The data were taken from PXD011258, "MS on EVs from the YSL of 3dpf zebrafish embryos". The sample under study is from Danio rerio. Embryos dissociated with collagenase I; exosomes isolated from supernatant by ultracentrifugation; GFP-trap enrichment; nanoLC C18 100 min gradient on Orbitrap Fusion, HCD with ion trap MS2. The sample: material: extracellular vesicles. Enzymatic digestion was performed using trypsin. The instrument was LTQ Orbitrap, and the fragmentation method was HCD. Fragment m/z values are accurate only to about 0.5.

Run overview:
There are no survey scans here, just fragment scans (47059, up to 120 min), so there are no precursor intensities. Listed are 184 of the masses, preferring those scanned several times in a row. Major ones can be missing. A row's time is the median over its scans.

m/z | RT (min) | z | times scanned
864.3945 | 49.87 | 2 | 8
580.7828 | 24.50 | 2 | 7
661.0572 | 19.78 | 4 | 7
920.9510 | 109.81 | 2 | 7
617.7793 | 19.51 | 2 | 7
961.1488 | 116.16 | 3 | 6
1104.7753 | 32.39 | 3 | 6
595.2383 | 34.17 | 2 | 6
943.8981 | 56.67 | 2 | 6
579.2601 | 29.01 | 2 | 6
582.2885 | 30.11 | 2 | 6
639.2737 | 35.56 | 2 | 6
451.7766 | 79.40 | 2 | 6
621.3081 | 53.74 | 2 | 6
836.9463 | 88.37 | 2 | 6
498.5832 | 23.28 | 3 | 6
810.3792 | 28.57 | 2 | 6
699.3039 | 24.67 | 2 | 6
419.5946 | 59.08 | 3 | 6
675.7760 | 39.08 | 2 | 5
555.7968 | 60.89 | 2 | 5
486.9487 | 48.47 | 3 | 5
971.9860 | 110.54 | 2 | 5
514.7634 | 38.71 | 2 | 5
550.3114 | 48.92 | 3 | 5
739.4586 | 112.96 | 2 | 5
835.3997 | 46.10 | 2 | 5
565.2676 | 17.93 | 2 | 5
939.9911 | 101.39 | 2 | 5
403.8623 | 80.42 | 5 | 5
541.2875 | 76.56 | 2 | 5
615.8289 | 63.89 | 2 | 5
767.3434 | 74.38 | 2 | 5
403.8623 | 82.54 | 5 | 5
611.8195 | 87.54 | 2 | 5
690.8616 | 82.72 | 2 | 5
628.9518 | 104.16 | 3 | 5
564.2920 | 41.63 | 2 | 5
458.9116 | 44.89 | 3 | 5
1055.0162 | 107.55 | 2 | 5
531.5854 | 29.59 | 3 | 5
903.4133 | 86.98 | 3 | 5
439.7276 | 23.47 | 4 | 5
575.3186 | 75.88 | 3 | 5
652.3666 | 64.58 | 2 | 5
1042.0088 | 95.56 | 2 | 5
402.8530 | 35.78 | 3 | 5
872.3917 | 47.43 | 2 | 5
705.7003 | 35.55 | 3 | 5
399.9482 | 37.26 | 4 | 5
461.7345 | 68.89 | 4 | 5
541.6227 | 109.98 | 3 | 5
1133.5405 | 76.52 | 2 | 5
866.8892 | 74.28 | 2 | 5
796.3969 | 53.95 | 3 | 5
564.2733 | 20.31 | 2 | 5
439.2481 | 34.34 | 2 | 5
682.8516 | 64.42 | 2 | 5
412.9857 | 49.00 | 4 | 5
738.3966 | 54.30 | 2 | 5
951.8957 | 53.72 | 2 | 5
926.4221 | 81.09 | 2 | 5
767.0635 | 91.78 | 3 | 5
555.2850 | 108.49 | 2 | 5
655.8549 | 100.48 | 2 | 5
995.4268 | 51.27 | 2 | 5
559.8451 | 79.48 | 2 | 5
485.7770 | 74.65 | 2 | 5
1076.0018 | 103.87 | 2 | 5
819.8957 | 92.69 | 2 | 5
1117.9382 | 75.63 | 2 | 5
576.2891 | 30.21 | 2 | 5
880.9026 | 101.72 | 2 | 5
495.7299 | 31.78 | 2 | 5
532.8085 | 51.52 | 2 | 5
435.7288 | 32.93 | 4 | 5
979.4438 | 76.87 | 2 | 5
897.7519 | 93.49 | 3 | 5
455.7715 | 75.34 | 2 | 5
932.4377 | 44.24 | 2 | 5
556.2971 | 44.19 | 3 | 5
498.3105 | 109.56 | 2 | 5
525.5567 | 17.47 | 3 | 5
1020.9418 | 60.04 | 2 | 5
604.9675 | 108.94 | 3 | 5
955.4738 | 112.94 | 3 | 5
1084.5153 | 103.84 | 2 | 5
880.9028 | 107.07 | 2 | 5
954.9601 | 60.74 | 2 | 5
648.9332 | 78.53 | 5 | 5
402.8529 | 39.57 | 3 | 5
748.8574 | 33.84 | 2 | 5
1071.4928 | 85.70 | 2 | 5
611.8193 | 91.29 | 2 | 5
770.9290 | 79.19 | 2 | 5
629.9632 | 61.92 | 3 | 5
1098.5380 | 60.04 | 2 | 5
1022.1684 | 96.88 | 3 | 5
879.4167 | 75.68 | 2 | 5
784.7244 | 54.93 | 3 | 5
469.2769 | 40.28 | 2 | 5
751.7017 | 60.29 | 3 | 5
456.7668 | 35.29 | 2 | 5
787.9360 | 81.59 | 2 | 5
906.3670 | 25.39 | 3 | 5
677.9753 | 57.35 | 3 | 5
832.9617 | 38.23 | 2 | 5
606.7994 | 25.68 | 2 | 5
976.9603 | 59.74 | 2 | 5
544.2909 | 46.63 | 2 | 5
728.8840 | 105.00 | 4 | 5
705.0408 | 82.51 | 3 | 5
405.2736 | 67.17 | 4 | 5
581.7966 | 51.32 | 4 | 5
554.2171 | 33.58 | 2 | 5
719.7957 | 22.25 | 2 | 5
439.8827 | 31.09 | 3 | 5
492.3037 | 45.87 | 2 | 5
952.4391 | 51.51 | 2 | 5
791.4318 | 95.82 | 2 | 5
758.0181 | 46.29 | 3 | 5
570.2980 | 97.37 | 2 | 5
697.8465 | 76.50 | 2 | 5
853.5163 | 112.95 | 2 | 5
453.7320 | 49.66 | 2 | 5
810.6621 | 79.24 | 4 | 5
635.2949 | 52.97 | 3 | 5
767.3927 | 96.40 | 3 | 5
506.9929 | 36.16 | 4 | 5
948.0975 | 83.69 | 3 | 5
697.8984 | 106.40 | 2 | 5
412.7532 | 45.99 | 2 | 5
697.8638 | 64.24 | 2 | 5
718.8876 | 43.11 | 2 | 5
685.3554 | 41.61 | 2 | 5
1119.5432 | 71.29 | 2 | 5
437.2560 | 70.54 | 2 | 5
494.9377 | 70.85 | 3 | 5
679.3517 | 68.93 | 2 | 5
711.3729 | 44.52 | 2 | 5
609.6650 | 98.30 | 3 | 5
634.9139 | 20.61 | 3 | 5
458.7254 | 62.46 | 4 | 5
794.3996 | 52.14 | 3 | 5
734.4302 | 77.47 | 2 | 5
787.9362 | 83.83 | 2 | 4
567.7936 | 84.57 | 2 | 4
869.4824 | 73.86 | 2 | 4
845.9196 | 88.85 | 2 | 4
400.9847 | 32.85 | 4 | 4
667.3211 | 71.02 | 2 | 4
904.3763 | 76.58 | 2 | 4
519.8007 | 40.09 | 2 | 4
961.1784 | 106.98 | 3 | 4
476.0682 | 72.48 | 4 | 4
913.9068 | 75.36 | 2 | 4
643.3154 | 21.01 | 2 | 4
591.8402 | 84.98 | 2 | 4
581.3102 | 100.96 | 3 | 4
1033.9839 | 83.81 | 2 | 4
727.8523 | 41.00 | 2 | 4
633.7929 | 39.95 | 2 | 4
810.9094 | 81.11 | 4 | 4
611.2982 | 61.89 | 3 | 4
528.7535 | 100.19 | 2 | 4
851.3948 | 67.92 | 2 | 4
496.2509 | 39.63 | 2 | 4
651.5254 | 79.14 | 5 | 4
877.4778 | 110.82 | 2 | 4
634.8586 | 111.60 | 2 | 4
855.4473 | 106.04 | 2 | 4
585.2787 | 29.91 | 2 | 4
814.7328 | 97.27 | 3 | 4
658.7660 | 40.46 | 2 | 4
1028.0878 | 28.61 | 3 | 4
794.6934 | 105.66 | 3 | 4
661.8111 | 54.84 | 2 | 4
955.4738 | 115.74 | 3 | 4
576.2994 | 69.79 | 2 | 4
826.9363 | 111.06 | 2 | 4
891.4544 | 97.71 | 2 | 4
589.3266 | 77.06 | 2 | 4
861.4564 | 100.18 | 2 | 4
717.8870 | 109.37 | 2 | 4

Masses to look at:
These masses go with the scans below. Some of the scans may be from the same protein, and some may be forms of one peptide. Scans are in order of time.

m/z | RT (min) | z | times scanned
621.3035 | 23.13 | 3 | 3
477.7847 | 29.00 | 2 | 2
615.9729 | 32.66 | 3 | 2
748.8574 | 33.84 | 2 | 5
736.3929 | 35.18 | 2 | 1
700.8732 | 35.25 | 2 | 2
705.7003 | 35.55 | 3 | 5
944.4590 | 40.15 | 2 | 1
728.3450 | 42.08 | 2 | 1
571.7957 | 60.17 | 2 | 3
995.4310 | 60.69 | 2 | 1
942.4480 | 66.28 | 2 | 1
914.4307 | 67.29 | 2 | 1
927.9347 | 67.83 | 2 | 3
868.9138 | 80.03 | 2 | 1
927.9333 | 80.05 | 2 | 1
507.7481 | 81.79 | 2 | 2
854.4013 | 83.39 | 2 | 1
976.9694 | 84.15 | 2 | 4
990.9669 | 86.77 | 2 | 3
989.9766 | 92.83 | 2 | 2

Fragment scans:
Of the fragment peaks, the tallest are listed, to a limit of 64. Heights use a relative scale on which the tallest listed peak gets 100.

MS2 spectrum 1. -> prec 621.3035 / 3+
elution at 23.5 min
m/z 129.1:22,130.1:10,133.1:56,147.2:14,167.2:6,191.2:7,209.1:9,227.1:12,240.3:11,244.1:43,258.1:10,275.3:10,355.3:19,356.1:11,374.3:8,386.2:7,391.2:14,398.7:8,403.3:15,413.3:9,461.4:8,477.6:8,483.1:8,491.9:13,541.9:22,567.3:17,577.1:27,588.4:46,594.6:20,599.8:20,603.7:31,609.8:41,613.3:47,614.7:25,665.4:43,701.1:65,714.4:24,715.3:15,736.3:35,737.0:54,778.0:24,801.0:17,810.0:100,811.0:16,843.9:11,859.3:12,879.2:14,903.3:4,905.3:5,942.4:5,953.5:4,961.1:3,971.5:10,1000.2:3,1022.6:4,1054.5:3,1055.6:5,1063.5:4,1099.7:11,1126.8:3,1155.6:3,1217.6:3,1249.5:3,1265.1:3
Candidates, best first:
  DQM(+15.99)AATEQEKTPLQQK (prob. 99%)
Protein: Calcium-transporting ATPase (atp2a1, Q642Z0)
Ions assigned: y14(2+) (810.0) | y12(2+) (701.1) | y5 (613.3) | b2 (244.1) | y11(2+) (665.4) | y13(2+) (736.3) | y10(2+) (614.7) | y6 (714.4) | y1-18 (129.1) | y14-18(2+) (801.0) | y6 iso1 (715.3) | y3 (403.3) | b3 (391.2) | y1 (147.2) | b2-17 (227.1) | y9 (1099.7) | y2-17 (258.1) | y8 (971.5) | y2 (275.3) | b3-17 (374.3) | y3-17 (386.2) | y8-18 (953.5) | b11 (1249.5)

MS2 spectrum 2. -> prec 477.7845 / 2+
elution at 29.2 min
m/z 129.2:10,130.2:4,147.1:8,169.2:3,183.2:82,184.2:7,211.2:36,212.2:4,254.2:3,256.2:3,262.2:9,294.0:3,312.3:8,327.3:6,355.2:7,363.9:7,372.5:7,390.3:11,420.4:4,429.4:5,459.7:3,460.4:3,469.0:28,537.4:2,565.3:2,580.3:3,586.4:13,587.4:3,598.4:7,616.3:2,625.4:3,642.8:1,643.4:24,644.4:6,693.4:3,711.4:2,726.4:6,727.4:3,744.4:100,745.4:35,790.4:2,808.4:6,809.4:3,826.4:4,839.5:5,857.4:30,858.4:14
Candidates, best first:
  PLTGPVKDK (prob. 99%)
Protein: Calcium-transporting ATPase (atp2a1, Q642Z0)
Ions assigned: y7 (744.4) | a2 (183.2) | b2 (211.2) | y7 iso1 (745.4) | y8 (857.4) | p-18(2+) (469.0) | y6 (643.4) | y8 iso1 (858.4) | y5 (586.4) | y3 (390.3) | y1-18 (129.2) | y2 (262.2) | b3 (312.3) | y1 (147.1) | y6 iso1 (644.4) | y7-18 (726.4) | b8 (808.4) | y8(2+) (429.4) | y8-18 (839.5) | b7 (693.4) | y5 iso1 (587.4) | b8 iso1 (809.4) | y6-18 (625.4) | b8-18 (790.4) | b6 (565.3) | a6 (537.4)

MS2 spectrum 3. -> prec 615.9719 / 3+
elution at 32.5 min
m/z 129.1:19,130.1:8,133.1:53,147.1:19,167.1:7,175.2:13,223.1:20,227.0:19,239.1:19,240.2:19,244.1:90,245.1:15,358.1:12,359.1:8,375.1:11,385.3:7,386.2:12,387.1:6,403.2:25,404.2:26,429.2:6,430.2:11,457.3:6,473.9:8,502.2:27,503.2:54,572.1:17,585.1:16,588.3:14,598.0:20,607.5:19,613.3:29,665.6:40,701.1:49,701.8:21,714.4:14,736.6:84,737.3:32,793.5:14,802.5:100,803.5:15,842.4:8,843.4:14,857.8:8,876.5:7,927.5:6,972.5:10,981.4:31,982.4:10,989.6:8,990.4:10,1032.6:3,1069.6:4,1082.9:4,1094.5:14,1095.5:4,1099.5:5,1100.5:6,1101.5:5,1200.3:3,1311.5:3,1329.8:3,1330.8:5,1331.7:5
Compared with scan 1, the neutral mass is about 15.99 Da lighter. Recurring here: that scan's y1, y3, y5, y6, y9, y11(2+), y12(2+) and y13(2+). Shifted by that mass: scan 1's b3 to 375.1.
Candidates, best first:
  DQMAATEQEKTPLQQK (prob. 99%)
Protein: Calcium-transporting ATPase (atp2a1, Q642Z0)
Ions assigned: b2 (244.1) | y13(2+) (736.6) | y12(2+) (701.1) | y11(2+) (665.6) | y5 (613.3) | y3 (403.2) | y1 (147.1) | b2-17 (227.0) | y6 (714.4) | y3-17 (386.2) | b3-17 or y6(2+) (358.1) | b3 (375.1) | y7 (842.4) | y3-18 (385.3) | y9 (1099.5) | b12 (1330.8) | y11 (1329.8)

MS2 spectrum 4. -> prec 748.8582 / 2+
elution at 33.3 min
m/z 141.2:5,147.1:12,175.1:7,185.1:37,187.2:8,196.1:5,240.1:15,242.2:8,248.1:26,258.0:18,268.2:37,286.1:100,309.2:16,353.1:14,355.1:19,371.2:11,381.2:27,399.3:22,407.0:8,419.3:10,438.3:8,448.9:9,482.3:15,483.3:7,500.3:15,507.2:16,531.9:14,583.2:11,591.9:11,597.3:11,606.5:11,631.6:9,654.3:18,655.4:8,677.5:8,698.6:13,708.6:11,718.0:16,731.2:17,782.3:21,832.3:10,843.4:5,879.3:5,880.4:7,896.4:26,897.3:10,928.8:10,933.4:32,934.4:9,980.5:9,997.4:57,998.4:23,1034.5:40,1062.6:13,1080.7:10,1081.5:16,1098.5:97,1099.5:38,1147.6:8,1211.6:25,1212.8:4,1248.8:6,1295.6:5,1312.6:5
Candidates, best first:
  (+26.02)-TGTLTTNQM(+15.99)C(+57.02)VTK (prob. 85%)
  another sequence or form (prob. 15%)
Protein: Calcium-transporting ATPase (atp2a1, Q642Z0)
Ions assigned: b3 (286.1) | y9 (1098.5) | y8 (997.4) | y9 iso1 (1099.5) | b3-18 (268.2) | b2 (185.1) | b4-18 (381.2) | y2 (248.1) | y7 (896.4) | y10 (1211.6) | y8 iso1 (998.4) | b4 (399.3) | y6 (782.3) | y5 (654.3) | y9-17 (1081.5) | y4 (507.2) | b5 (500.3) | b5-18 (482.3) | y1 (147.1) | y10-18(2+) (597.3) | y10(2+) (606.5) | b6-18 (583.2) | a4 (371.2) | y7 iso1 (897.3) | y7(2+) (448.9) | y5 iso1 (655.4) | b5-18 iso1 (483.3) | b8 (843.4) | y7-17 (879.3) | y11 (1312.6) | y11-17 (1295.6) | y10 iso1 (1212.8)

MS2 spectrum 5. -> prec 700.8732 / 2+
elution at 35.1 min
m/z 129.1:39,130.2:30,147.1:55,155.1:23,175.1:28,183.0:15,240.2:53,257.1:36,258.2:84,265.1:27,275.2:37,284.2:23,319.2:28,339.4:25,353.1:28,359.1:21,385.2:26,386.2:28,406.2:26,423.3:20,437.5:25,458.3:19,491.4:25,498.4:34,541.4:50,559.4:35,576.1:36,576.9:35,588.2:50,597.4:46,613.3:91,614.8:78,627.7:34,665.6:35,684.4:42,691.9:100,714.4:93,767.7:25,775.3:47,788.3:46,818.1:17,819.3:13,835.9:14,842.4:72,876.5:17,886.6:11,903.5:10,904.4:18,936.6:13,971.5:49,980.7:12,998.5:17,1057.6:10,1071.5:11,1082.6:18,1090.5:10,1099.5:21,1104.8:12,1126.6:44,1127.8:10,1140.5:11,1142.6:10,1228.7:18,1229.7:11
Relative to scan 3, the neutral mass is about 445.16 Da lighter. Recurring here: that scan's y1, y5, y6, y7, y9 and y11(2+).
Candidates, best first:
  ATEQEKTPLQQK (prob. 99%)
Protein: Calcium-transporting ATPase (atp2a1, Q642Z0)
Ions assigned: p-18(2+) (691.9) | y6 (714.4) | y5 (613.3) | y10(2+) (614.8) | y7 (842.4) | y1 (147.1) | y8 (971.5) | b7 (788.3) | b10 (1126.6) | y1-18 (129.1) | y2 (275.2) | y2-18 (257.1) | b5 (559.4) | y11(2+) (665.6) | y3-17 (386.2) | y3-18 (385.2) | b3-18 (284.2) | b2-18 (155.1) | y9 (1099.5) | y9-17 (1082.6) | y10 (1228.7) | b9 (998.5) | y10 iso1 (1229.7) | b10 iso1 (1127.8)

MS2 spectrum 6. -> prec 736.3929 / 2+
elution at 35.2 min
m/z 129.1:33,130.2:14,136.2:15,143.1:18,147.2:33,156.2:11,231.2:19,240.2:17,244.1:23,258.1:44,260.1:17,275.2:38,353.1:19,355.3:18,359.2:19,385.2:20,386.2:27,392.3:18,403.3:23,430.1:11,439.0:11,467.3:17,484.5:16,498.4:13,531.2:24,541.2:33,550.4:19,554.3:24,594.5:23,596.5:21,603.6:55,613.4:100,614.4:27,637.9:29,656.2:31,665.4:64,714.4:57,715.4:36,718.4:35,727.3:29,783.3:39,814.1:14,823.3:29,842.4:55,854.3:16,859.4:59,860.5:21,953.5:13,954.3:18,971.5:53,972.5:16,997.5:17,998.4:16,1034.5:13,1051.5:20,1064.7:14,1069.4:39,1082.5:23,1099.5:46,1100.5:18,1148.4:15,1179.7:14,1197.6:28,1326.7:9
Relative to scan 5, this peptide measures about 71.04 Da heavier. The peaks in common include that scan's y1, y2, y5, y6, y7, y8, y9 and y11(2+). Moved by the same mass: that scan's b7 to 859.4 (b8 here), b9 to 1069.4 (b10 here), b10 to 1197.6 (b11 here).
Candidates, best first:
  AATEQEKTPLQQK (prob. 99%)
Protein: Calcium-transporting ATPase (atp2a1, Q642Z0)
Ions assigned: y5 (613.4) | y11(2+) (665.4) | b8 (859.4) | y6 (714.4) | y7 (842.4) | y8 (971.5) | y9 (1099.5) | y2-17 (258.1) | b10 (1069.4) | y2 (275.2) | y1 (147.2) | y1-18 (129.1) | p-18(2+) (727.3) | b11 (1197.6) | y5 iso1 (614.4) | y3-17 (386.2) | b3 (244.1) | y3 (403.3) | y9-17 (1082.5) | b8 iso1 (860.5) | y3-18 (385.2) | b10-18 (1051.5) | y9(2+) (550.4) | b2 (143.1) | y9 iso1 (1100.5) | y8 iso1 (972.5) | y8-18 (953.5)

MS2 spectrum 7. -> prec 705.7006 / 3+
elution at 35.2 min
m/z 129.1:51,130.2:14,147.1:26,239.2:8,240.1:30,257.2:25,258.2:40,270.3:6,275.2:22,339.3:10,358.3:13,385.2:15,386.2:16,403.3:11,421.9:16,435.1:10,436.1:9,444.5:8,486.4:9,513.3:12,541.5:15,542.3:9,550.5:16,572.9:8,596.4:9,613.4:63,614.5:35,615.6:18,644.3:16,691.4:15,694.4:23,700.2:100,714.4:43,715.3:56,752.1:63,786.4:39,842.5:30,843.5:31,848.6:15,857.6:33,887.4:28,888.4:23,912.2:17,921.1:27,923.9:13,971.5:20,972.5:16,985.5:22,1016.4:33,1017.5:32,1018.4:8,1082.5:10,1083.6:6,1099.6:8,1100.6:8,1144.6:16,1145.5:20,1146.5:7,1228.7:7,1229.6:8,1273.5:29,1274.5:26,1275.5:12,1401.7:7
Compared with scan 3, the neutral mass is about 269.19 Da heavier. Shared peaks include that scan's y1, y3, y5, y6, y7 and y9. Moved by the same mass: that scan's b2 to 513.3 (b4 here), b3 to 644.3 (b5 here).
Candidates, best first:
  IRDQMAATEQEKTPLQQK (prob. 99%)
Protein: Calcium-transporting ATPase (atp2a1, Q642Z0)
Ions assigned: b13(2+) (752.1) | y5 (613.4) | b6 (715.3) | y1-18 (129.1) | y6 (714.4) | y2-17 (258.2) | b7 (786.4) | b9 (1016.4) | y7 (842.5) | b11 (1273.5) | b8 (887.4) | b16(2+) (921.1) | y1 (147.1) | b11 iso1 (1274.5) | b4(2+) or y2-18 (257.2) | y2 (275.2) | y8 (971.5) | y9(2+) (550.5) | b10 (1144.6) | y7(2+) (421.9) | b5 (644.3) | y3-17 (386.2) | y8 iso1 (972.5) | b3 (385.2) | y9-18(2+) (541.5) | y16(2+) (923.9) | b6(2+) (358.3) | b4 (513.3) | y3 (403.3) | y9-17 (1082.5) | y5-17 (596.4) | y8(2+) (486.4) | y9 (1099.6) | b10(2+) (572.9) | b8(2+) (444.5) | y10 (1228.7) | b12 (1401.7) | y9-17 iso1 (1083.6) | b2 (270.3)

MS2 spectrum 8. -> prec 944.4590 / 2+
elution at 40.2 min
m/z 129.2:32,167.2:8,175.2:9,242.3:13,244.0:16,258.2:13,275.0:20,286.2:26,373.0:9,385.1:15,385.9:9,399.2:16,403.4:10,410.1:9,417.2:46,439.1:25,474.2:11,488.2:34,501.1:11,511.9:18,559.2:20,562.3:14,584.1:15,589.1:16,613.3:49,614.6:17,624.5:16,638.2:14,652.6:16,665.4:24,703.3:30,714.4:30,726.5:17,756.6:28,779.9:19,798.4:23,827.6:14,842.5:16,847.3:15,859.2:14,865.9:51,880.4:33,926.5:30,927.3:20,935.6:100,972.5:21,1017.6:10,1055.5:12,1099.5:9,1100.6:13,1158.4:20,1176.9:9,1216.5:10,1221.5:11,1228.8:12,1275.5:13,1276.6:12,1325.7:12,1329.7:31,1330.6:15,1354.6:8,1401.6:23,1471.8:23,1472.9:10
Relative to scan 3, the neutral mass is about 42.01 Da heavier. Shared peaks include scan 3's y5, y6, y7, y9, y11 and y11(2+). Moved by the same mass: that scan's b2 to 286.2, b3 to 417.2.
Candidates, best first:
  (+42.01)-DQMAATEQEKTPLQQK (prob. 85%)
  another sequence or form (prob. 15%)
Protein: Calcium-transporting ATPase (atp2a1, Q642Z0)
Ions assigned: p-18(2+) (935.6) | y15(2+) (865.9) | y5 (613.3) | b3 (417.2) | b4 (488.2) | y1-18 (129.2) | y11 (1329.7) | y6 (714.4) | b2 (286.2) | y11(2+) (665.4) | y13 (1471.8) | b5 (559.2) | y7 (842.5) | b3-18 (399.2) | y11 iso1 (1330.6) | y3-18 (385.1) | a2 or y2-17 (258.2) | b11 (1275.5) | y10 (1228.8) | b11 iso1 (1276.6) | y13 iso1 (1472.9) | y9 (1099.5) | b12-18 (1354.6)

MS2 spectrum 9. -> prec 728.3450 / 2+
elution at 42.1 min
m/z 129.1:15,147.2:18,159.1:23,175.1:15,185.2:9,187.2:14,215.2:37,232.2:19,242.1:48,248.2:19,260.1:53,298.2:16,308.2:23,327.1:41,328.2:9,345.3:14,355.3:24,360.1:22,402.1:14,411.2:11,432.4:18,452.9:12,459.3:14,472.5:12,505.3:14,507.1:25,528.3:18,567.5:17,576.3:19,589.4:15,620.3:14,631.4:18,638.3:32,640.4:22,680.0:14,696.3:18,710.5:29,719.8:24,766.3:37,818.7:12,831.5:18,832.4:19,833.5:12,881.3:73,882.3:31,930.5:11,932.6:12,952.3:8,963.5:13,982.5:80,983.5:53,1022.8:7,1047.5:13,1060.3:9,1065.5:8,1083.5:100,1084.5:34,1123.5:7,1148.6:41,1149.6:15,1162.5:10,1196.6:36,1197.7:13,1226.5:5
Compared with scan 4, this peptide measures about 41.03 Da lighter. Shared peaks include that scan's y1, y2 and y4.
Candidates, best first:
  TGTLTTN(+0.98)QMC(+57.02)VTK (prob. 90%)
  TGTLTTNQ(+0.98)MC(+57.02)VTK (prob. 5%)
Protein: Calcium-transporting ATPase (atp2a1, Q642Z0)
Ions assigned (best match): y9 (1083.5) | y8 (982.5) | y7 (881.3) | b3 (260.1) | y8 iso1 (983.5) | b3-18 (242.1) | y6 (766.3) | y10 (1196.6) | y9 iso1 (1084.5) | y5 (638.3) | y7 iso1 (882.3) | y4 (507.1) | b4-18 (355.3) | b2 (159.1) | a3 (232.2) | y2 (248.2) | y1 (147.2) | y1-18 (129.1) | a4 (345.3) | y5-18 (620.3) | y10 iso1 (1197.7) | y9-18 (1065.5)

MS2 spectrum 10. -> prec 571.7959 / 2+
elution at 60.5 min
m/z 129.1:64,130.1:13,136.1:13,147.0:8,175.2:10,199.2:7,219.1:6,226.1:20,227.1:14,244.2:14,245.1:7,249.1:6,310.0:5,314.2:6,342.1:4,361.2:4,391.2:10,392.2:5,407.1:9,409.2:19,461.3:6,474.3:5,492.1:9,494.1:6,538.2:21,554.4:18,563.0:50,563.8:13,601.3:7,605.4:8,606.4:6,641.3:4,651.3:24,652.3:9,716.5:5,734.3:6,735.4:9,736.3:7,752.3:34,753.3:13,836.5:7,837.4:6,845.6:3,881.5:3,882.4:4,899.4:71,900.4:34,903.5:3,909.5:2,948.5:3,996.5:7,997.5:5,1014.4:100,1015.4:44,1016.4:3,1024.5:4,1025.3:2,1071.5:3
Candidates, best first:
  KDFTLEFSR (prob. 99%)
Protein: Calcium-transporting ATPase (atp2a1, Q642Z0)
Ions assigned: y8 (1014.4) | y7 (899.4) | p-18(2+) (563.0) | y8 iso1 (1015.4) | y7 iso1 (900.4) | y6 (752.3) | y5 (651.3) | y4 (538.2) | b2-18 (226.1) | y3 (409.2) | b2 (244.2) | y6 iso1 (753.3) | y1 (175.2) | b3 (391.2) | y5 iso1 (652.3) | b4 (492.1) | y6-17 (735.4) | b5 (605.4) | y8-18 (996.5) | b4-18 (474.3) | b6-18 (716.5) | y7-17 (882.4)

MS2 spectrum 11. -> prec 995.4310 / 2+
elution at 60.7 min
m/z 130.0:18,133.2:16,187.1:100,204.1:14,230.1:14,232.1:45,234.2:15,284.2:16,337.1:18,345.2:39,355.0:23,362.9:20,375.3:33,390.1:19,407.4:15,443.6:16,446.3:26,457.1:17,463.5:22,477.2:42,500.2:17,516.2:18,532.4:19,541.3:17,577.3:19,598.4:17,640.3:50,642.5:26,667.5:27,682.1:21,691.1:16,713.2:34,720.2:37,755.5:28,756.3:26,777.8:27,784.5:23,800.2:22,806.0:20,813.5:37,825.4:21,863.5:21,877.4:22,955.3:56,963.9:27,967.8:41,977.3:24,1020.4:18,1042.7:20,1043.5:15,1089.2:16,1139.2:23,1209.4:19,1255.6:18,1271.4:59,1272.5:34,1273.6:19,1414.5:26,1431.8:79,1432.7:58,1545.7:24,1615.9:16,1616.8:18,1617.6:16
Candidates, best first:
  TIC(+57.02)ALC(+57.02)NDSSLDYNESK (prob. 99%)
Protein: Calcium-transporting ATPase (atp2a1, Q642Z0)
Ions assigned: a2 (187.1) | y12 (1431.8) | y11 (1271.4) | y12 iso1 (1432.7) | y8 (955.3) | y5 (640.3) | y4 (477.2) | y3-18 (345.2) | y11 iso1 (1272.5) | b3 (375.3) | y6 (755.5) | y12-17 (1414.5) | b4 (446.3) | y9 (1042.7) | y14 iso1 (1616.8) | b5-18 (541.3) | y14 (1615.9) | y2 (234.2) | y9 iso1 (1043.5)

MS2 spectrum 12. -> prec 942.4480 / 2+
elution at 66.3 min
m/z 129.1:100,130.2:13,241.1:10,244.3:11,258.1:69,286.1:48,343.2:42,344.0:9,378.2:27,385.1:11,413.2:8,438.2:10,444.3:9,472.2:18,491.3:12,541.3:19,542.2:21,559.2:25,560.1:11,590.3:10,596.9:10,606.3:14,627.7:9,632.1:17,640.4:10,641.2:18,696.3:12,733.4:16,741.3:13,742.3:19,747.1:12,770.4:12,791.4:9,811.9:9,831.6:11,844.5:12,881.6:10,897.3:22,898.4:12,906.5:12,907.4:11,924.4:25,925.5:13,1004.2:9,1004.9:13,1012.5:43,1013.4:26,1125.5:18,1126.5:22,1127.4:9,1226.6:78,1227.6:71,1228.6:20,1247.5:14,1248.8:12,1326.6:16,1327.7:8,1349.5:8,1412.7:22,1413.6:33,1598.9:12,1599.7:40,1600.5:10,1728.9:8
Candidates, best first:
  (+57.02)-VEGESVTLDQYDISGSK (prob. 55%)
  VE(+57.02)GESVTLDQYDISGSK (prob. 20%)
  another sequence or form (prob. 25%)
Protein: Calcium-transporting ATPase (atp2a1, Q642Z0), if the peptide is right
Ions assigned (best match): a1 (129.1) | y11 (1226.6) | y11 iso1 (1227.6) | a2 (258.1) | b2 (286.1) | y9 (1012.5) | b3 (343.2) | y4 (378.2) | y9 iso1 (1013.4) | b5 (559.2) | y13 (1412.7) | y8 (897.3) | b5-17 (542.2) | b5-18 (541.3) | b7-17 (742.3) | y10 (1125.5) | b4 (472.2) | y6 (606.3) | b7-18 (741.3) | a8 (844.5) | y8 iso1 (898.4) | y5 (491.3) | y15 (1598.9) | b5 iso1 (560.1) | b6-18 (640.4) | a4 (444.3)

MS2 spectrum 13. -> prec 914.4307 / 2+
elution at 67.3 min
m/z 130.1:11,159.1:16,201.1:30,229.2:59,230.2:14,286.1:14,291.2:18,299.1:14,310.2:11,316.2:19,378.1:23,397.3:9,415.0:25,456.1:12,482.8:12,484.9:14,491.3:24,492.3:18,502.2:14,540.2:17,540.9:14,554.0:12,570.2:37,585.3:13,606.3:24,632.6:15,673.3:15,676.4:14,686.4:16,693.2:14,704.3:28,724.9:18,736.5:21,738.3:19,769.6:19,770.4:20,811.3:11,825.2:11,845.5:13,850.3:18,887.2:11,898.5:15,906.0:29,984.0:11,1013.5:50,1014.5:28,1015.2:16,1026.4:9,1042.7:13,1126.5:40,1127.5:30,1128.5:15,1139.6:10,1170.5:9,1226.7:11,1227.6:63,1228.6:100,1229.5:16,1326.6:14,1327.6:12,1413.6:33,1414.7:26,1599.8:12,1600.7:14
Candidates, best first:
  VEGESVTLDQ(+0.98)YDISGSK (prob. 95%)
Protein: Calcium-transporting ATPase (atp2a1, Q642Z0)
Ions assigned: y11 (1227.6) | b2 (229.2) | y9 (1013.5) | y10 (1126.5) | y13 (1413.6) | y10 iso1 (1127.5) | a2 (201.1) | y9 iso1 (1014.5) | y13 iso1 (1414.7) | b4 (415.0) | y5 (491.3) | y6 (606.3) | y4 (378.1) | y7 (769.6) | y3 (291.2) | y8 (898.5) | y12 (1326.6) | y15 iso1 (1600.7) | b5 (502.2) | b3 (286.1) | y15 (1599.8) | y12 iso1 (1327.6) | y1-17 (130.1) | b4-18 (397.3)

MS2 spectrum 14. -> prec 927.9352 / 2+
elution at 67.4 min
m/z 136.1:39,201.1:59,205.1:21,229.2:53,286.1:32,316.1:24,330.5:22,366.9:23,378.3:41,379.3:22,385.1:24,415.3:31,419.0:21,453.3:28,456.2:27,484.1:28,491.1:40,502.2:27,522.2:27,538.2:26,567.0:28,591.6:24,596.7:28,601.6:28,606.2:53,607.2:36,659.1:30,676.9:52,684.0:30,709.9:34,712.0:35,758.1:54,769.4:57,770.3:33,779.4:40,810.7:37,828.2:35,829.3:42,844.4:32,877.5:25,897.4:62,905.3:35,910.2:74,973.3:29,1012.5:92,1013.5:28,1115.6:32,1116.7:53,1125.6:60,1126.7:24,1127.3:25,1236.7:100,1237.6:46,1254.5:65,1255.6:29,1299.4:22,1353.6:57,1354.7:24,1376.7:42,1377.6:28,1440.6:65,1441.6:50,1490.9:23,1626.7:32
Against scan 13, this peptide measures about 27.01 Da heavier. Shared peaks include that scan's b2, b3, b4, b5, y4, y5, y6 and y7. Moved by the same mass: that scan's y11 to 1254.5, y12 to 1353.6, y13 to 1440.6, y15 to 1626.7.
Candidates, best first:
  VEGESVT(+27.99)LDQYDISGSK (prob. 90%)
Protein: Calcium-transporting ATPase (atp2a1, Q642Z0)
Ions assigned: y9 (1012.5) | y11 (1254.5) | y13 (1440.6) | y8 (897.4) | y10 (1125.6) | a2 (201.1) | y12 (1353.6) | y7 (769.4) | y6 (606.2) | b2 (229.2) | y13 iso1 (1441.6) | y4 (378.3) | y5 (491.1) | imm(Y) (136.1) | y7 iso1 (770.3) | b3 (286.1) | y15 (1626.7) | b4 (415.3) | y11 iso1 (1255.6) | b6 (601.6) | y9 iso1 (1013.5) | b5-18 (484.1) | b5 (502.2) | y12 iso1 (1354.7) | y10 iso1 (1126.7)

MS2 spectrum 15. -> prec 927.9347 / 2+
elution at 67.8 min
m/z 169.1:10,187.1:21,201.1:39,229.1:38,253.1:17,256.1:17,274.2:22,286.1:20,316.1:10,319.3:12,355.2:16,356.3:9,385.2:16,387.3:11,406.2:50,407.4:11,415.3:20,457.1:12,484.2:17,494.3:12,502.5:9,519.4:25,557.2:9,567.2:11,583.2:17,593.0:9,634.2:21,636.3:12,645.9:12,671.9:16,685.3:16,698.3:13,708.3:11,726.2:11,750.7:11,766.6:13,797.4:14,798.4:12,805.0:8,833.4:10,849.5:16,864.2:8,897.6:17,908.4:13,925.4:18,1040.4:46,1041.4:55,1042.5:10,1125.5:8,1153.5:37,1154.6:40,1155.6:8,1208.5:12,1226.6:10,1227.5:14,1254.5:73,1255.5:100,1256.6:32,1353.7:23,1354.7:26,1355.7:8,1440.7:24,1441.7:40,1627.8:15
Same precursor as scan 14 and at about the same time. A modification may sit on another residue here, which would move the fragments between the two sites. The peaks in common include that scan's b2, b3, b4, y11, y12 and y13.
Candidates, best first:
  VEGESVTLDQYDISGS(+27.99)K (prob. 75%)
  VEGESVTLDQYDIS(+27.99)GSK (prob. 10%)
Protein: Calcium-transporting ATPase (atp2a1, Q642Z0)
Ions assigned (best match): y11 (1254.5) | b10-17 (1041.4) | y4 (406.2) | y9 (1040.4) | a2 (201.1) | b2 (229.1) | y10 (1153.5) | y5 (519.4) | y13 (1440.7) | y12 (1353.7) | y6 (634.2) | b4 (415.3) | b3 (286.1) | y8 (925.4) | b6-18 (583.2) | b5-18 (484.2) | b7-17 (685.3) | y7 (797.4) | y8-17 (908.4) | y3 (319.3) | a4 (387.3) | b10-17 iso1 (1042.5) | y15-18(2+) (805.0)

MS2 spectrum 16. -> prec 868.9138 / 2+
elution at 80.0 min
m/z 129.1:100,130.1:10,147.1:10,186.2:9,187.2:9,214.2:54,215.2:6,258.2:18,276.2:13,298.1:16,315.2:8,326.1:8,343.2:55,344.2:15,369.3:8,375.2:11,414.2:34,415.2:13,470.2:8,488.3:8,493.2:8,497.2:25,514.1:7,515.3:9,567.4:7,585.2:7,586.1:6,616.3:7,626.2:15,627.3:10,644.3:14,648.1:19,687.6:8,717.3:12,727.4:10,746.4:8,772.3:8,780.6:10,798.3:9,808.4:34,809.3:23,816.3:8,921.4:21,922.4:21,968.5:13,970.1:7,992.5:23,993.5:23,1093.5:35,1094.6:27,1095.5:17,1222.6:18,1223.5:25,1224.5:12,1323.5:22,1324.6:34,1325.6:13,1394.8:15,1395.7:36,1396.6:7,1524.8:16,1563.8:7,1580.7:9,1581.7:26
Candidates, best first:
  (+57.02)-VGEATETALC(+57.02)C(+57.02)LVEK (prob. 85%)
  another sequence or form (prob. 15%)
Protein: Calcium-transporting ATPase (atp2a1, Q642Z0)
Ions assigned: a1 (129.1) | b3 (343.2) | b2 (214.2) | y9 (1093.5) | y6 (808.4) | b4 (414.2) | y9 iso1 (1094.6) | b5-18 (497.2) | y6 iso1 (809.3) | y8 (992.5) | y11 (1323.5) | y7 (921.4) | y10 (1222.6) | y12 (1394.8) | b6-18 (626.2) | b6 (644.3) | y2 (276.2) | b4 iso1 (415.2) | a7 (717.3) | y3 (375.2) | y1 (147.1) | b7-18 (727.4) | b5 (515.3) | y14 (1580.7) | a2 (186.2) | b8-18 (798.3) | y4 (488.3) | y4-18 (470.2) | b3-17 (326.1) | a3 (315.2) | b8 (816.3) | y14-17 (1563.8) | a6 (616.3)

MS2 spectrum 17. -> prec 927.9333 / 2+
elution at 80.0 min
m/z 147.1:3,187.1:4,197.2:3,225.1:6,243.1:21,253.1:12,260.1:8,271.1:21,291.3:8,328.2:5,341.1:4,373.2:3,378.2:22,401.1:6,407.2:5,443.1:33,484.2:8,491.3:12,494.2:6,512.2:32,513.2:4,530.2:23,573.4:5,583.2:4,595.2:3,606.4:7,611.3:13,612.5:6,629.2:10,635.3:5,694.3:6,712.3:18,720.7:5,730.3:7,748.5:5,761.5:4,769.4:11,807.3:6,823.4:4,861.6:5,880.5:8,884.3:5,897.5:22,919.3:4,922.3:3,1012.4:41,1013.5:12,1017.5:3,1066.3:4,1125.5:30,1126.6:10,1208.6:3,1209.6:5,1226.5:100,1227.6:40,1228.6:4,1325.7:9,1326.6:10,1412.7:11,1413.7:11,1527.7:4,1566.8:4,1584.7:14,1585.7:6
Same precursor as scan 14, but 13 min later. A modification may sit on another residue here, which would move the fragments between the two sites. Recurring here: scan 14's y4, y5, y6, y7, y8, y9 and y10.
Candidates, best first:
  (+27.99)-VEGESVTLDQYDISGSK (prob. 80%)
  another sequence or form (prob. 20%)
Protein: Calcium-transporting ATPase (atp2a1, Q642Z0), if the peptide is right
Ions assigned: y11 (1226.5) | y9 (1012.4) | y11 iso1 (1227.6) | b4 (443.1) | b5-18 (512.2) | y10 (1125.5) | b5 (530.2) | y4 (378.2) | y8 (897.5) | b7-18 (712.3) | b6-18 (611.3) | y9 iso1 (1013.5) | y5 (491.3) | y13 iso1 (1413.7) | y7 (769.4) | y13 (1412.7) | y10 iso1 (1126.6) | b6 (629.2) | y12 (1325.7) | y8-17 (880.5) | y3 (291.3) | b7 (730.3) | y6 (606.4) | y11-17 (1209.6) | y1 (147.1) | y11-18 (1208.6)

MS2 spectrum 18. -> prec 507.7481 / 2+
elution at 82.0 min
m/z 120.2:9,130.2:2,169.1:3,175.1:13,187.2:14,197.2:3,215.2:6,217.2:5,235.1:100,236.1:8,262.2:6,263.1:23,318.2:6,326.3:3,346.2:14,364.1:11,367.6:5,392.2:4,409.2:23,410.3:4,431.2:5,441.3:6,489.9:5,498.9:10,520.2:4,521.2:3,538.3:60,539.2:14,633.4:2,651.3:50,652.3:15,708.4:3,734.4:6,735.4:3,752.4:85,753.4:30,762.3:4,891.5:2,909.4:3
Compared with scan 10, this peptide measures about 128.10 Da lighter. Shared peaks include scan 10's y1, y3, y4, y5 and y6. Moved by the same mass: scan 10's b3 to 263.1 (b2 here), b4 to 364.1 (b3 here).
Candidates, best first:
  DFTLEFSR (prob. 99%)
Protein: Calcium-transporting ATPase (atp2a1, Q642Z0)
Ions assigned: a2 (235.1) | y6 (752.4) | y4 (538.3) | y5 (651.3) | y3 (409.2) | b2 (263.1) | y5 iso1 (652.3) | y4 iso1 (539.2) | b3-18 (346.2) | y1 (175.1) | b3 (364.1) | p-18(2+) (498.9) | imm(F) (120.2) | y2 (262.2) | y7-18(2+) (441.3) | y6-18 (734.4) | y4-18 (520.2) | y3 iso1 (410.3) | y3-17 (392.2) | y5(2+) (326.3) | y5-18 (633.4)

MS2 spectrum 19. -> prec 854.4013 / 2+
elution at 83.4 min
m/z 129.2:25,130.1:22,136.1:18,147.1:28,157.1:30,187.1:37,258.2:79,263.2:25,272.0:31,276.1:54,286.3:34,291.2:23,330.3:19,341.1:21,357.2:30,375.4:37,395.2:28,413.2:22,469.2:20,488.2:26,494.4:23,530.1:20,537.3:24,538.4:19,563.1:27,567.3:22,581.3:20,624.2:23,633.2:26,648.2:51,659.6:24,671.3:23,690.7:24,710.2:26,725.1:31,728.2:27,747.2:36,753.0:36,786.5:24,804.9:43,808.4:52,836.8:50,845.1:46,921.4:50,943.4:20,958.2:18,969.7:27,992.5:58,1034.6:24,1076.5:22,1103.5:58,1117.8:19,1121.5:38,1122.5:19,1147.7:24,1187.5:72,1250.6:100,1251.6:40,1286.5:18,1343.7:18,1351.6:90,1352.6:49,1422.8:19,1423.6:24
Relative to scan 16, the neutral mass is about 29.03 Da lighter. Shared peaks include that scan's y1, y2, y3, y4, y6, y7 and y8.
Candidates, best first:
  VGEATET(+27.99)ALC(+57.02)C(+57.02)LVEK (prob. 90%)
Protein: Calcium-transporting ATPase (atp2a1, Q642Z0)
Ions assigned: y10 (1250.6) | y11 (1351.6) | a3 (258.2) | y8 (992.5) | y2 (276.1) | y6 (808.4) | y5 (648.2) | y7 (921.4) | y11 iso1 (1352.6) | p-18(2+) (845.1) | y14(2+) (804.9) | y10 iso1 (1251.6) | y9 (1121.5) | y3 (375.4) | b3 (286.3) | b2 (157.1) | b4 (357.2) | y1 (147.1) | y4 (488.2) | a2 or y1-18 (129.2) | y9 iso1 (1122.5)

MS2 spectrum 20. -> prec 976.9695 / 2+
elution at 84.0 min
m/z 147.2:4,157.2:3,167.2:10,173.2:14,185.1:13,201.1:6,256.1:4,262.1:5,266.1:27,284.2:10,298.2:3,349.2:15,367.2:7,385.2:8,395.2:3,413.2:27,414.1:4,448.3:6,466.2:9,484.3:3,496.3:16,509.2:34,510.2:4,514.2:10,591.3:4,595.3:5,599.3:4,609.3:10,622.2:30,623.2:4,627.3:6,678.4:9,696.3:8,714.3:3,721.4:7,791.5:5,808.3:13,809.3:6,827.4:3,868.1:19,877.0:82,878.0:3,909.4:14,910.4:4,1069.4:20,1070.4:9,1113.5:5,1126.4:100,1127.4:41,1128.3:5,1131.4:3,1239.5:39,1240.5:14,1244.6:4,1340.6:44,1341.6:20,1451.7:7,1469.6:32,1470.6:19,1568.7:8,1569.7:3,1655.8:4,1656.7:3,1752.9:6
Candidates, best first:
  SLPSVETLGC(+57.02)TSVIC(+57.02)SDK (prob. 99%)
Protein: Calcium-transporting ATPase (atp2a1, Q642Z0)
Ions assigned: y10 (1126.4) | y16(2+) (877.0) | y12 (1340.6) | y10 iso1 (1127.4) | y11 (1239.5) | y4 (509.2) | y13 (1469.6) | y5 (622.2) | y12 iso1 (1341.6) | y9 (1069.4) | y13 iso1 (1470.6) | y16-18(2+) (868.1) | y3 (349.2) | y11 iso1 (1240.5) | y8 (909.4) | a2 (173.2) | y7 (808.3) | y9 iso1 (1070.4) | b5-18 (466.2) | y14 (1568.7) | b7-18 (696.3) | b4 (385.2) | b4-18 (367.2) | y6 (721.4) | y13-18 (1451.7) | y16 (1752.9) | b2 (201.1) | b6-18 (595.3) | y2 (262.1) | y15 (1655.8) | y8 iso1 (910.4) | y4 iso1 (510.2) | y5 iso1 (623.2) | y1 (147.2) | y14 iso1 (1569.7) | b8 (827.4) | b3 (298.2) | b5 (484.3) | y15 iso1 (1656.7) | b7 (714.3)

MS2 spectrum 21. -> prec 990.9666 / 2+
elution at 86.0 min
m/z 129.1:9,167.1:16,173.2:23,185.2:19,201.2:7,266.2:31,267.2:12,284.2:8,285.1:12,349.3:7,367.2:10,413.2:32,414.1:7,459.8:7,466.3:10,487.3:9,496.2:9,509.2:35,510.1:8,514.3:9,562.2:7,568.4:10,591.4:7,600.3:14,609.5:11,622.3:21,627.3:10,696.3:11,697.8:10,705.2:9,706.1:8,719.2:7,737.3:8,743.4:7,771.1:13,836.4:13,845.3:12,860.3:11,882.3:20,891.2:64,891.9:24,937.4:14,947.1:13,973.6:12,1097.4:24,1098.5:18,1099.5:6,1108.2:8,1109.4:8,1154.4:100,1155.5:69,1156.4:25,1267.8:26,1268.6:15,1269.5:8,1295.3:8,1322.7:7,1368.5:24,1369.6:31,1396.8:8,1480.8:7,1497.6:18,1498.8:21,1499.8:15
Against scan 20, the neutral mass is about 27.99 Da heavier. Shared peaks include scan 20's b2, y3, y4 and y5. Shifted by that mass: that scan's y7 to 836.4, y8 to 937.4, y9 to 1097.4, y10 to 1154.4, y12 to 1368.5.
Candidates, best first:
  SLPSVETLGC(+57.02)TS(+27.99)VIC(+57.02)SDK (prob. 85%)
  another sequence or form (prob. 15%)
Protein: Calcium-transporting ATPase (atp2a1, Q642Z0)
Ions assigned: y10 (1154.4) | y10 iso1 (1155.5) | y16(2+) (891.2) | y4 (509.2) | y12 (1368.5) | y9 (1097.4) | a2 (173.2) | y5 (622.3) | y9 iso1 (1098.5) | y13 (1497.6) | y8 (937.4) | y7 (836.4) | b7-18 (696.3) | b5-18 (466.3) | b4-18 (367.2) | y1-18 (129.1) | y4 iso1 (510.1) | y3 (349.3) | b2 (201.2)

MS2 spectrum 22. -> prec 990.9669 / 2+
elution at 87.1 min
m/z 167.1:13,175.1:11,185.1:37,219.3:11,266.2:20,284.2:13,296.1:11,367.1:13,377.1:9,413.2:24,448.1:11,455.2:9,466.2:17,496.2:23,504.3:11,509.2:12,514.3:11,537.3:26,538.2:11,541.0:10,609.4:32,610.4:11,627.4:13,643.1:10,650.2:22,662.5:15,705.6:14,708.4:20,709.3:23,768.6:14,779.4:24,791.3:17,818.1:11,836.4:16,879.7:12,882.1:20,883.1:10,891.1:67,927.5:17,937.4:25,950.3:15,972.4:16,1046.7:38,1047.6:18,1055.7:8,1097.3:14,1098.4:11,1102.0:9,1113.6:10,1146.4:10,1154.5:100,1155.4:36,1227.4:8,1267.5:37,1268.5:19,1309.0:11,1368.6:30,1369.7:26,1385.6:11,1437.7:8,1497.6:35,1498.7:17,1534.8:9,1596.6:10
The same precursor as scan 21. A modification may sit on another residue here, which would move the fragments between the two sites. Recurring here: scan 21's y7, y8, y9, y10, y12, y13 and y16(2+).
Candidates, best first:
  SLPSVETLGC(+57.02)TSVIC(+57.02)S(+27.99)DK (prob. 85%)
  another sequence or form (prob. 15%)
Protein: Calcium-transporting ATPase (atp2a1, Q642Z0)
Ions assigned: y10 (1154.5) | y16(2+) (891.1) | y11 (1267.5) | y10 iso1 (1155.4) | y13 (1497.6) | y12 (1368.6) | y12 iso1 (1369.7) | y4 (537.3) | y8 (937.4) | y5 (650.2) | y16-18(2+) (882.1) | y11 iso1 (1268.5) | y13 iso1 (1498.7) | b5-18 (466.2) | y7 (836.4) | y9 (1097.3) | b4-18 (367.1) | y9 iso1 (1098.4) | y4 iso1 (538.2) | y14 (1596.6) | y3 (377.1)

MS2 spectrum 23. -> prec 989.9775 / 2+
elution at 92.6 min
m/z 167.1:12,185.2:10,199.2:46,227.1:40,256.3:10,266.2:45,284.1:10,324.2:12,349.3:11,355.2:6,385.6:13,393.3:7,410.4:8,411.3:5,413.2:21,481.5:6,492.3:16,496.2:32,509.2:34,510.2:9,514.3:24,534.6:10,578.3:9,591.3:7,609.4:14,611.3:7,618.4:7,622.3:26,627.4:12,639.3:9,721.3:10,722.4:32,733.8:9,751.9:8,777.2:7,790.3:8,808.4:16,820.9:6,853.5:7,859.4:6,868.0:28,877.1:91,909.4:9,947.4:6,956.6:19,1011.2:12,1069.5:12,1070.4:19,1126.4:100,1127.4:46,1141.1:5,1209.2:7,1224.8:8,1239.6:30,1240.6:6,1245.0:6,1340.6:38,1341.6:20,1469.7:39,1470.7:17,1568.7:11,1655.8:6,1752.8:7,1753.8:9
Against scan 20, this peptide measures about 26.02 Da heavier. Recurring here: scan 20's y10, y11, y12, y13, y14, y15, y16 and y16(2+). Moved by the same mass: scan 20's b2 to 227.1, b3 to 324.2, b8 to 853.5.
Candidates, best first:
  (+26.02)-SLPSVETLGC(+57.02)TSVIC(+57.02)SDK (prob. 65%)
  another sequence or form (prob. 35%)
Protein: Calcium-transporting ATPase (atp2a1, Q642Z0), if the peptide is right
Ions assigned: y10 (1126.4) | y16(2+) (877.1) | a2 (199.2) | y10 iso1 (1127.4) | b2 (227.1) | y13 (1469.7) | y12 (1340.6) | y4 (509.2) | b7-18 (722.4) | y11 (1239.6) | y16-18(2+) (868.0) | y5 (622.3) | y12 iso1 (1341.6) | b10 (1070.4) | y7 (808.4) | b5-18 (492.3) | b3 (324.2) | y9 (1069.5) | y14 (1568.7) | y3 (349.3) | y6 (721.3) | y8 (909.4) | y16 iso1 (1753.8) | b6 (639.3) | y7-18 (790.3) | y16 (1752.8) | b4-18 (393.3) | a6 (611.3) | b8 (853.5) | y15 (1655.8)

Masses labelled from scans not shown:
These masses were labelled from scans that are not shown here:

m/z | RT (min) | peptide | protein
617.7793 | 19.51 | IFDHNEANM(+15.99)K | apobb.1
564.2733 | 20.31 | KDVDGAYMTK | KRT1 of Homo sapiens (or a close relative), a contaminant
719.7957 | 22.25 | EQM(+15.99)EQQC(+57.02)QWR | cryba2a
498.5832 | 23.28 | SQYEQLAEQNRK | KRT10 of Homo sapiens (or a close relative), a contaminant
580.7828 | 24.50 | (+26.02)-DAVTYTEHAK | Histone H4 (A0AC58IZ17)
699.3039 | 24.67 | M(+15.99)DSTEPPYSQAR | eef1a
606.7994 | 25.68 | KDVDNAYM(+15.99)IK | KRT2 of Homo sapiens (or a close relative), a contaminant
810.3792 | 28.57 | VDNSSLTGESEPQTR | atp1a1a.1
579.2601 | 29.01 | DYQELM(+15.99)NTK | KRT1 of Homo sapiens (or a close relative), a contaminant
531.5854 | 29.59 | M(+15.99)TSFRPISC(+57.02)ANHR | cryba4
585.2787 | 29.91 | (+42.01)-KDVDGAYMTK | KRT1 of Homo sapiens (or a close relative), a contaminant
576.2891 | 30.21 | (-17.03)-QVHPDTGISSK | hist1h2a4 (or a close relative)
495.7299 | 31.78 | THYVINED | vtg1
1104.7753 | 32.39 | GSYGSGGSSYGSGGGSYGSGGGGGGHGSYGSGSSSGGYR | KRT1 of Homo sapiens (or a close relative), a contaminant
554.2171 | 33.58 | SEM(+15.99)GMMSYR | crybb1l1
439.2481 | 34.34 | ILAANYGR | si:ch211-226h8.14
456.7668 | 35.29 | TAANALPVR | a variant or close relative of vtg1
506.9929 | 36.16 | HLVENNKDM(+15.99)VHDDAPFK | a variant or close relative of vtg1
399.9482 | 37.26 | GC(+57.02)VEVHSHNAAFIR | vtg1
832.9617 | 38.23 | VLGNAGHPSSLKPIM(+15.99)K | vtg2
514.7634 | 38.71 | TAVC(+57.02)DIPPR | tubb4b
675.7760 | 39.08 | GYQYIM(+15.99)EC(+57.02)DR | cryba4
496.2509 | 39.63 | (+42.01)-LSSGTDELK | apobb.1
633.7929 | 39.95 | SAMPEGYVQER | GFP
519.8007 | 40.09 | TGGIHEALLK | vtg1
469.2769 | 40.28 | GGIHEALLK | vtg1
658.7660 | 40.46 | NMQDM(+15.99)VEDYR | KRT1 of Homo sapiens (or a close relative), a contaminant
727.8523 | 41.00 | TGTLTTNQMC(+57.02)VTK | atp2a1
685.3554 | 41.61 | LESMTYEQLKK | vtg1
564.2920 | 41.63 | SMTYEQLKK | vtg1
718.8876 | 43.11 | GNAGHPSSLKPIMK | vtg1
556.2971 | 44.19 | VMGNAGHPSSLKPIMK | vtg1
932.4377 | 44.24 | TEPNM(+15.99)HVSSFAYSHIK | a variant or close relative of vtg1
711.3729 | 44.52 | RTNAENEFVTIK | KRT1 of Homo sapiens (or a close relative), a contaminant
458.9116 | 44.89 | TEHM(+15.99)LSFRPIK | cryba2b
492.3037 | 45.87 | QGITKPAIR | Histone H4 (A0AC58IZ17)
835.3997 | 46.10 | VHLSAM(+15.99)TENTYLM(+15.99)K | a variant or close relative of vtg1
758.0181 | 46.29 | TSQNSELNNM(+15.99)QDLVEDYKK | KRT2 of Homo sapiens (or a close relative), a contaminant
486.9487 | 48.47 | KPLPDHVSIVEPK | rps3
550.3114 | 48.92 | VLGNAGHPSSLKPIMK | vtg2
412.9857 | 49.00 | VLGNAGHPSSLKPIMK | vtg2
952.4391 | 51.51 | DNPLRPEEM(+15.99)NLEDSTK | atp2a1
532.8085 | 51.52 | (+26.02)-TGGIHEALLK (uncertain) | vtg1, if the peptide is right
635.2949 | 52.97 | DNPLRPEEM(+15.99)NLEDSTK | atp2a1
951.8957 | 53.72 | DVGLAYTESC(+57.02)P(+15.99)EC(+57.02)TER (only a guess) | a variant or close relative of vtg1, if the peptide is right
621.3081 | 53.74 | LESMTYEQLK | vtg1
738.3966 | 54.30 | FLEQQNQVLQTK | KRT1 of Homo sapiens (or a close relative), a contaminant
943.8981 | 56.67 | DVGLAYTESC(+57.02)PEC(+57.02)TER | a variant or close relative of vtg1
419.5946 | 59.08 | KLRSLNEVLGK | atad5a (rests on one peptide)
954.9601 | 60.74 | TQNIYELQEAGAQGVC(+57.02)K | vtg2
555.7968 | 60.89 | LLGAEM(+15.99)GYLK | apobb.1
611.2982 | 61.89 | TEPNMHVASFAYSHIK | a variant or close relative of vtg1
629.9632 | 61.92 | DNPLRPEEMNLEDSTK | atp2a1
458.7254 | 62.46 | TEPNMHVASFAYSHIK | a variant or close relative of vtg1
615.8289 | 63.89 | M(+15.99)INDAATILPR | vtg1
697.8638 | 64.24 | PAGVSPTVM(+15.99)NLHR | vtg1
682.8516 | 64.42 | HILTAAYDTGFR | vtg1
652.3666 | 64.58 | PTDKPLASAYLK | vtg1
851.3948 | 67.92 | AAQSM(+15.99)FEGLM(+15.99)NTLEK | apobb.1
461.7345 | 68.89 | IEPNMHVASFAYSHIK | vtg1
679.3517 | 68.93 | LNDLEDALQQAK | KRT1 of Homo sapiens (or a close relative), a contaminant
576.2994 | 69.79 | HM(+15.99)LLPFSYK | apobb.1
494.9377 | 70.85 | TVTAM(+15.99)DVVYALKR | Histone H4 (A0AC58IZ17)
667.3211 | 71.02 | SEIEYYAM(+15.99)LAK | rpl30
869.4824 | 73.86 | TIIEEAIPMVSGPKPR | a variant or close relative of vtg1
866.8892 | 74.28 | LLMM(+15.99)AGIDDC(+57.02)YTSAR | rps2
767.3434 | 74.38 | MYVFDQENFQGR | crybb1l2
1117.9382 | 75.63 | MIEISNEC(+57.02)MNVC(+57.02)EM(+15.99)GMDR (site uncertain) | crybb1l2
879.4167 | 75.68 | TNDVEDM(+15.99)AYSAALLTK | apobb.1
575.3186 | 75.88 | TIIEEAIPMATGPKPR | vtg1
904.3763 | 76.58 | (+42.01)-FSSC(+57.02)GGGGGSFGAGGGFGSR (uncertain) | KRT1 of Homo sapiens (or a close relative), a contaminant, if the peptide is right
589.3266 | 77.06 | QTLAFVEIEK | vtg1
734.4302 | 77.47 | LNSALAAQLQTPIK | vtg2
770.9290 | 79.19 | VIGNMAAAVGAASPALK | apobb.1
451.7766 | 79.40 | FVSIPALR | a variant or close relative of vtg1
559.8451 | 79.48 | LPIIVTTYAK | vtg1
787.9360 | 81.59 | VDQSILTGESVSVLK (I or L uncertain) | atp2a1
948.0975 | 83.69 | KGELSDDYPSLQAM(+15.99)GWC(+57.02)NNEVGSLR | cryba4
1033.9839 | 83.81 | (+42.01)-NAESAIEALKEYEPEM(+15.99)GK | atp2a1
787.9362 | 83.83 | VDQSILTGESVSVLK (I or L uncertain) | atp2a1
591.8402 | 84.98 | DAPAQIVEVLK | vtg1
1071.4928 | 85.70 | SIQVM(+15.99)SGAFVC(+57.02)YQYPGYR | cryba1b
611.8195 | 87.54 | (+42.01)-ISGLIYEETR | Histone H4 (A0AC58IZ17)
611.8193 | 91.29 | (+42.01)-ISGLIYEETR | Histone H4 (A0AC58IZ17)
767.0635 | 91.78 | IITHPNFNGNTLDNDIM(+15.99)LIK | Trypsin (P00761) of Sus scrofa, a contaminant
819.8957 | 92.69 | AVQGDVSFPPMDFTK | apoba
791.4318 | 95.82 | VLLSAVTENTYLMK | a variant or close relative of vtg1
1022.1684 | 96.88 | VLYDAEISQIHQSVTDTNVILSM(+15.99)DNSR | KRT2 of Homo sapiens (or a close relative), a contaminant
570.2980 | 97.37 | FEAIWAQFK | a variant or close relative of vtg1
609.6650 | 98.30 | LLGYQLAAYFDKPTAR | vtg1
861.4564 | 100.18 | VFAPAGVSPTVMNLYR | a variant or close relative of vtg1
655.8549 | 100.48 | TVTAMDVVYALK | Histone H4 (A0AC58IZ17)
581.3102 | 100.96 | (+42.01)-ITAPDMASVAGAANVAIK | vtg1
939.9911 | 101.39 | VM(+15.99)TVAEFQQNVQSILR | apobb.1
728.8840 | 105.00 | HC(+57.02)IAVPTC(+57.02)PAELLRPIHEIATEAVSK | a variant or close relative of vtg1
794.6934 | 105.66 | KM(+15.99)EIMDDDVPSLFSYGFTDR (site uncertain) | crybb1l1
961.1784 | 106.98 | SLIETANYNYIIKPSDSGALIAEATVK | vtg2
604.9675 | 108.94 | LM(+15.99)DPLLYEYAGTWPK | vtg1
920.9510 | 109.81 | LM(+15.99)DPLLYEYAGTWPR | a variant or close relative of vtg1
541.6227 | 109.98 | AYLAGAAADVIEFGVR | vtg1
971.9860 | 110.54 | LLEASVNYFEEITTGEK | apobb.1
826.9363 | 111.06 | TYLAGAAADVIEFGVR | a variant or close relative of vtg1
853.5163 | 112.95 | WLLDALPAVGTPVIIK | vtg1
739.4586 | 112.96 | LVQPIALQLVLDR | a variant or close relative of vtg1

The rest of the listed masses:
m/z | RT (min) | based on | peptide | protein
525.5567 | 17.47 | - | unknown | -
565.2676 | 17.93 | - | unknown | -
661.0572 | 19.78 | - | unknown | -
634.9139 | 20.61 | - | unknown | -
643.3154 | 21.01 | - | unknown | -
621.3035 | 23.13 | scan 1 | DQM(+15.99)AATEQEKTPLQQK | atp2a1
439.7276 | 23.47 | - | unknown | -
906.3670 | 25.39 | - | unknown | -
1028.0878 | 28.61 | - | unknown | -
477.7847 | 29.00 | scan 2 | PLTGPVKDK | atp2a1
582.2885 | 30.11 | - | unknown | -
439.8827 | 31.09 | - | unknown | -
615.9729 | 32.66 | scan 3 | DQMAATEQEKTPLQQK | atp2a1
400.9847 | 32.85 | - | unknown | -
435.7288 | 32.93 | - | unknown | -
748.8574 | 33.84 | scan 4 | (+26.02)-TGTLTTNQM(+15.99)C(+57.02)VTK | atp2a1
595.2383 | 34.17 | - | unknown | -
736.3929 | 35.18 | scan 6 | AATEQEKTPLQQK | atp2a1
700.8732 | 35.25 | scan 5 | ATEQEKTPLQQK | atp2a1
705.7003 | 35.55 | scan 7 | IRDQMAATEQEKTPLQQK | atp2a1
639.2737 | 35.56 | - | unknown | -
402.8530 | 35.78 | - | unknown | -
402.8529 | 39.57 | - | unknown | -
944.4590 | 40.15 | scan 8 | (+42.01)-DQMAATEQEKTPLQQK | atp2a1
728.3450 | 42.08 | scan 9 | TGTLTTN(+0.98)QMC(+57.02)VTK (site uncertain) | atp2a1
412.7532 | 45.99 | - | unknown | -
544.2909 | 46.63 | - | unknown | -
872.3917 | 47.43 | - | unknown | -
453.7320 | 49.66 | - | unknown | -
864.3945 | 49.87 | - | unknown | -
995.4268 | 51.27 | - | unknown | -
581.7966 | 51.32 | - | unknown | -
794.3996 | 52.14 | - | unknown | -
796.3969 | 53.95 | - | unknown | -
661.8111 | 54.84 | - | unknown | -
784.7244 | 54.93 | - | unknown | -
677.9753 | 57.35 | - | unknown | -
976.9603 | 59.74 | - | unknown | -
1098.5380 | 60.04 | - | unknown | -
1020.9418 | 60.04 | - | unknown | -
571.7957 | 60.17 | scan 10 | KDFTLEFSR | atp2a1
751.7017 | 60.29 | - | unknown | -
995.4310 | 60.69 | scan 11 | TIC(+57.02)ALC(+57.02)NDSSLDYNESK | atp2a1
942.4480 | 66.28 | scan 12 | (+57.02)-VEGESVTLDQYDISGSK (uncertain) | atp2a1, if the peptide is right
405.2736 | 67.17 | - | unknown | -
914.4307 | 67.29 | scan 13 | VEGESVTLDQ(+0.98)YDISGSK | atp2a1
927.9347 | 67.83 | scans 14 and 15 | VEGESVT(+27.99)LDQYDISGSK | atp2a1
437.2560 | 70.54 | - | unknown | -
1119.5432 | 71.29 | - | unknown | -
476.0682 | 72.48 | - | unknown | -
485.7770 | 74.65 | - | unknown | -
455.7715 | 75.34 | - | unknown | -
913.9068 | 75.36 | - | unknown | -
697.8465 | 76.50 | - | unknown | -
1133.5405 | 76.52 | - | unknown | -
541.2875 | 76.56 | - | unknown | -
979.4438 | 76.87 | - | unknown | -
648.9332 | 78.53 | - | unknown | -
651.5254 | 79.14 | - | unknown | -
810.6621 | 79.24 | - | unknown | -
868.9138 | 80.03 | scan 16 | (+57.02)-VGEATETALC(+57.02)C(+57.02)LVEK | atp2a1
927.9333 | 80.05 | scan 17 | (+27.99)-VEGESVTLDQYDISGSK (uncertain) | atp2a1, if the peptide is right
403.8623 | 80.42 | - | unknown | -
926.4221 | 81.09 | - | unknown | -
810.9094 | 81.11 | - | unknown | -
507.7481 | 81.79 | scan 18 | DFTLEFSR | atp2a1
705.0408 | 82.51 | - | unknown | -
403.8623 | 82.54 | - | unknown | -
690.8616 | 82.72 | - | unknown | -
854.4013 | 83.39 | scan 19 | VGEATET(+27.99)ALC(+57.02)C(+57.02)LVEK | atp2a1
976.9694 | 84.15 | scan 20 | SLPSVETLGC(+57.02)TSVIC(+57.02)SDK | atp2a1
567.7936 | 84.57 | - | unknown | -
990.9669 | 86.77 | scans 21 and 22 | SLPSVETLGC(+57.02)TSVIC(+57.02)S(+27.99)DK | atp2a1
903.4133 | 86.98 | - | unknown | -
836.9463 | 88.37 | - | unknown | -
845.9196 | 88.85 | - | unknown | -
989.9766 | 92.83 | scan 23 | (+26.02)-SLPSVETLGC(+57.02)TSVIC(+57.02)SDK (uncertain) | atp2a1, if the peptide is right
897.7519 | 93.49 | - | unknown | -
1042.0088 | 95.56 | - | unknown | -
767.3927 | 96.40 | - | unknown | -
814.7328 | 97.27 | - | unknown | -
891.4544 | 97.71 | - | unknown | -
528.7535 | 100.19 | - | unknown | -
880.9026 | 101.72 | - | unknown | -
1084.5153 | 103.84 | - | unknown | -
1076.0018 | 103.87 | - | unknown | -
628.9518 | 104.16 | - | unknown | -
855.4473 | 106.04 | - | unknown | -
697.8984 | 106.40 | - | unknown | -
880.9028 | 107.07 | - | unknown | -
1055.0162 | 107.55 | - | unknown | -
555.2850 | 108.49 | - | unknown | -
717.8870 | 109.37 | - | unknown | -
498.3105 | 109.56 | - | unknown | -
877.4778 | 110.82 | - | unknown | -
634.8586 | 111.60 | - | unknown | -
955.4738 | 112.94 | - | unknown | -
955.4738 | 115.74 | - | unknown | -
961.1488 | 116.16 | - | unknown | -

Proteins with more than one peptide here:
- Scans 1, 2, 3, 4, 5, 6, 7, 8, 9, 10, 11, 13, 14, 15, 16, 18, 19, 20, 21 and 22: 12 peptides of Calcium-transporting ATPase (atp2a1, Q642Z0). These scans cover residues 235-252, 335-365, 372-388, 415-431, 437-451, 481-489 and 536-544 of its 994 residues. Scans 12, 17 and 23 may belong here too.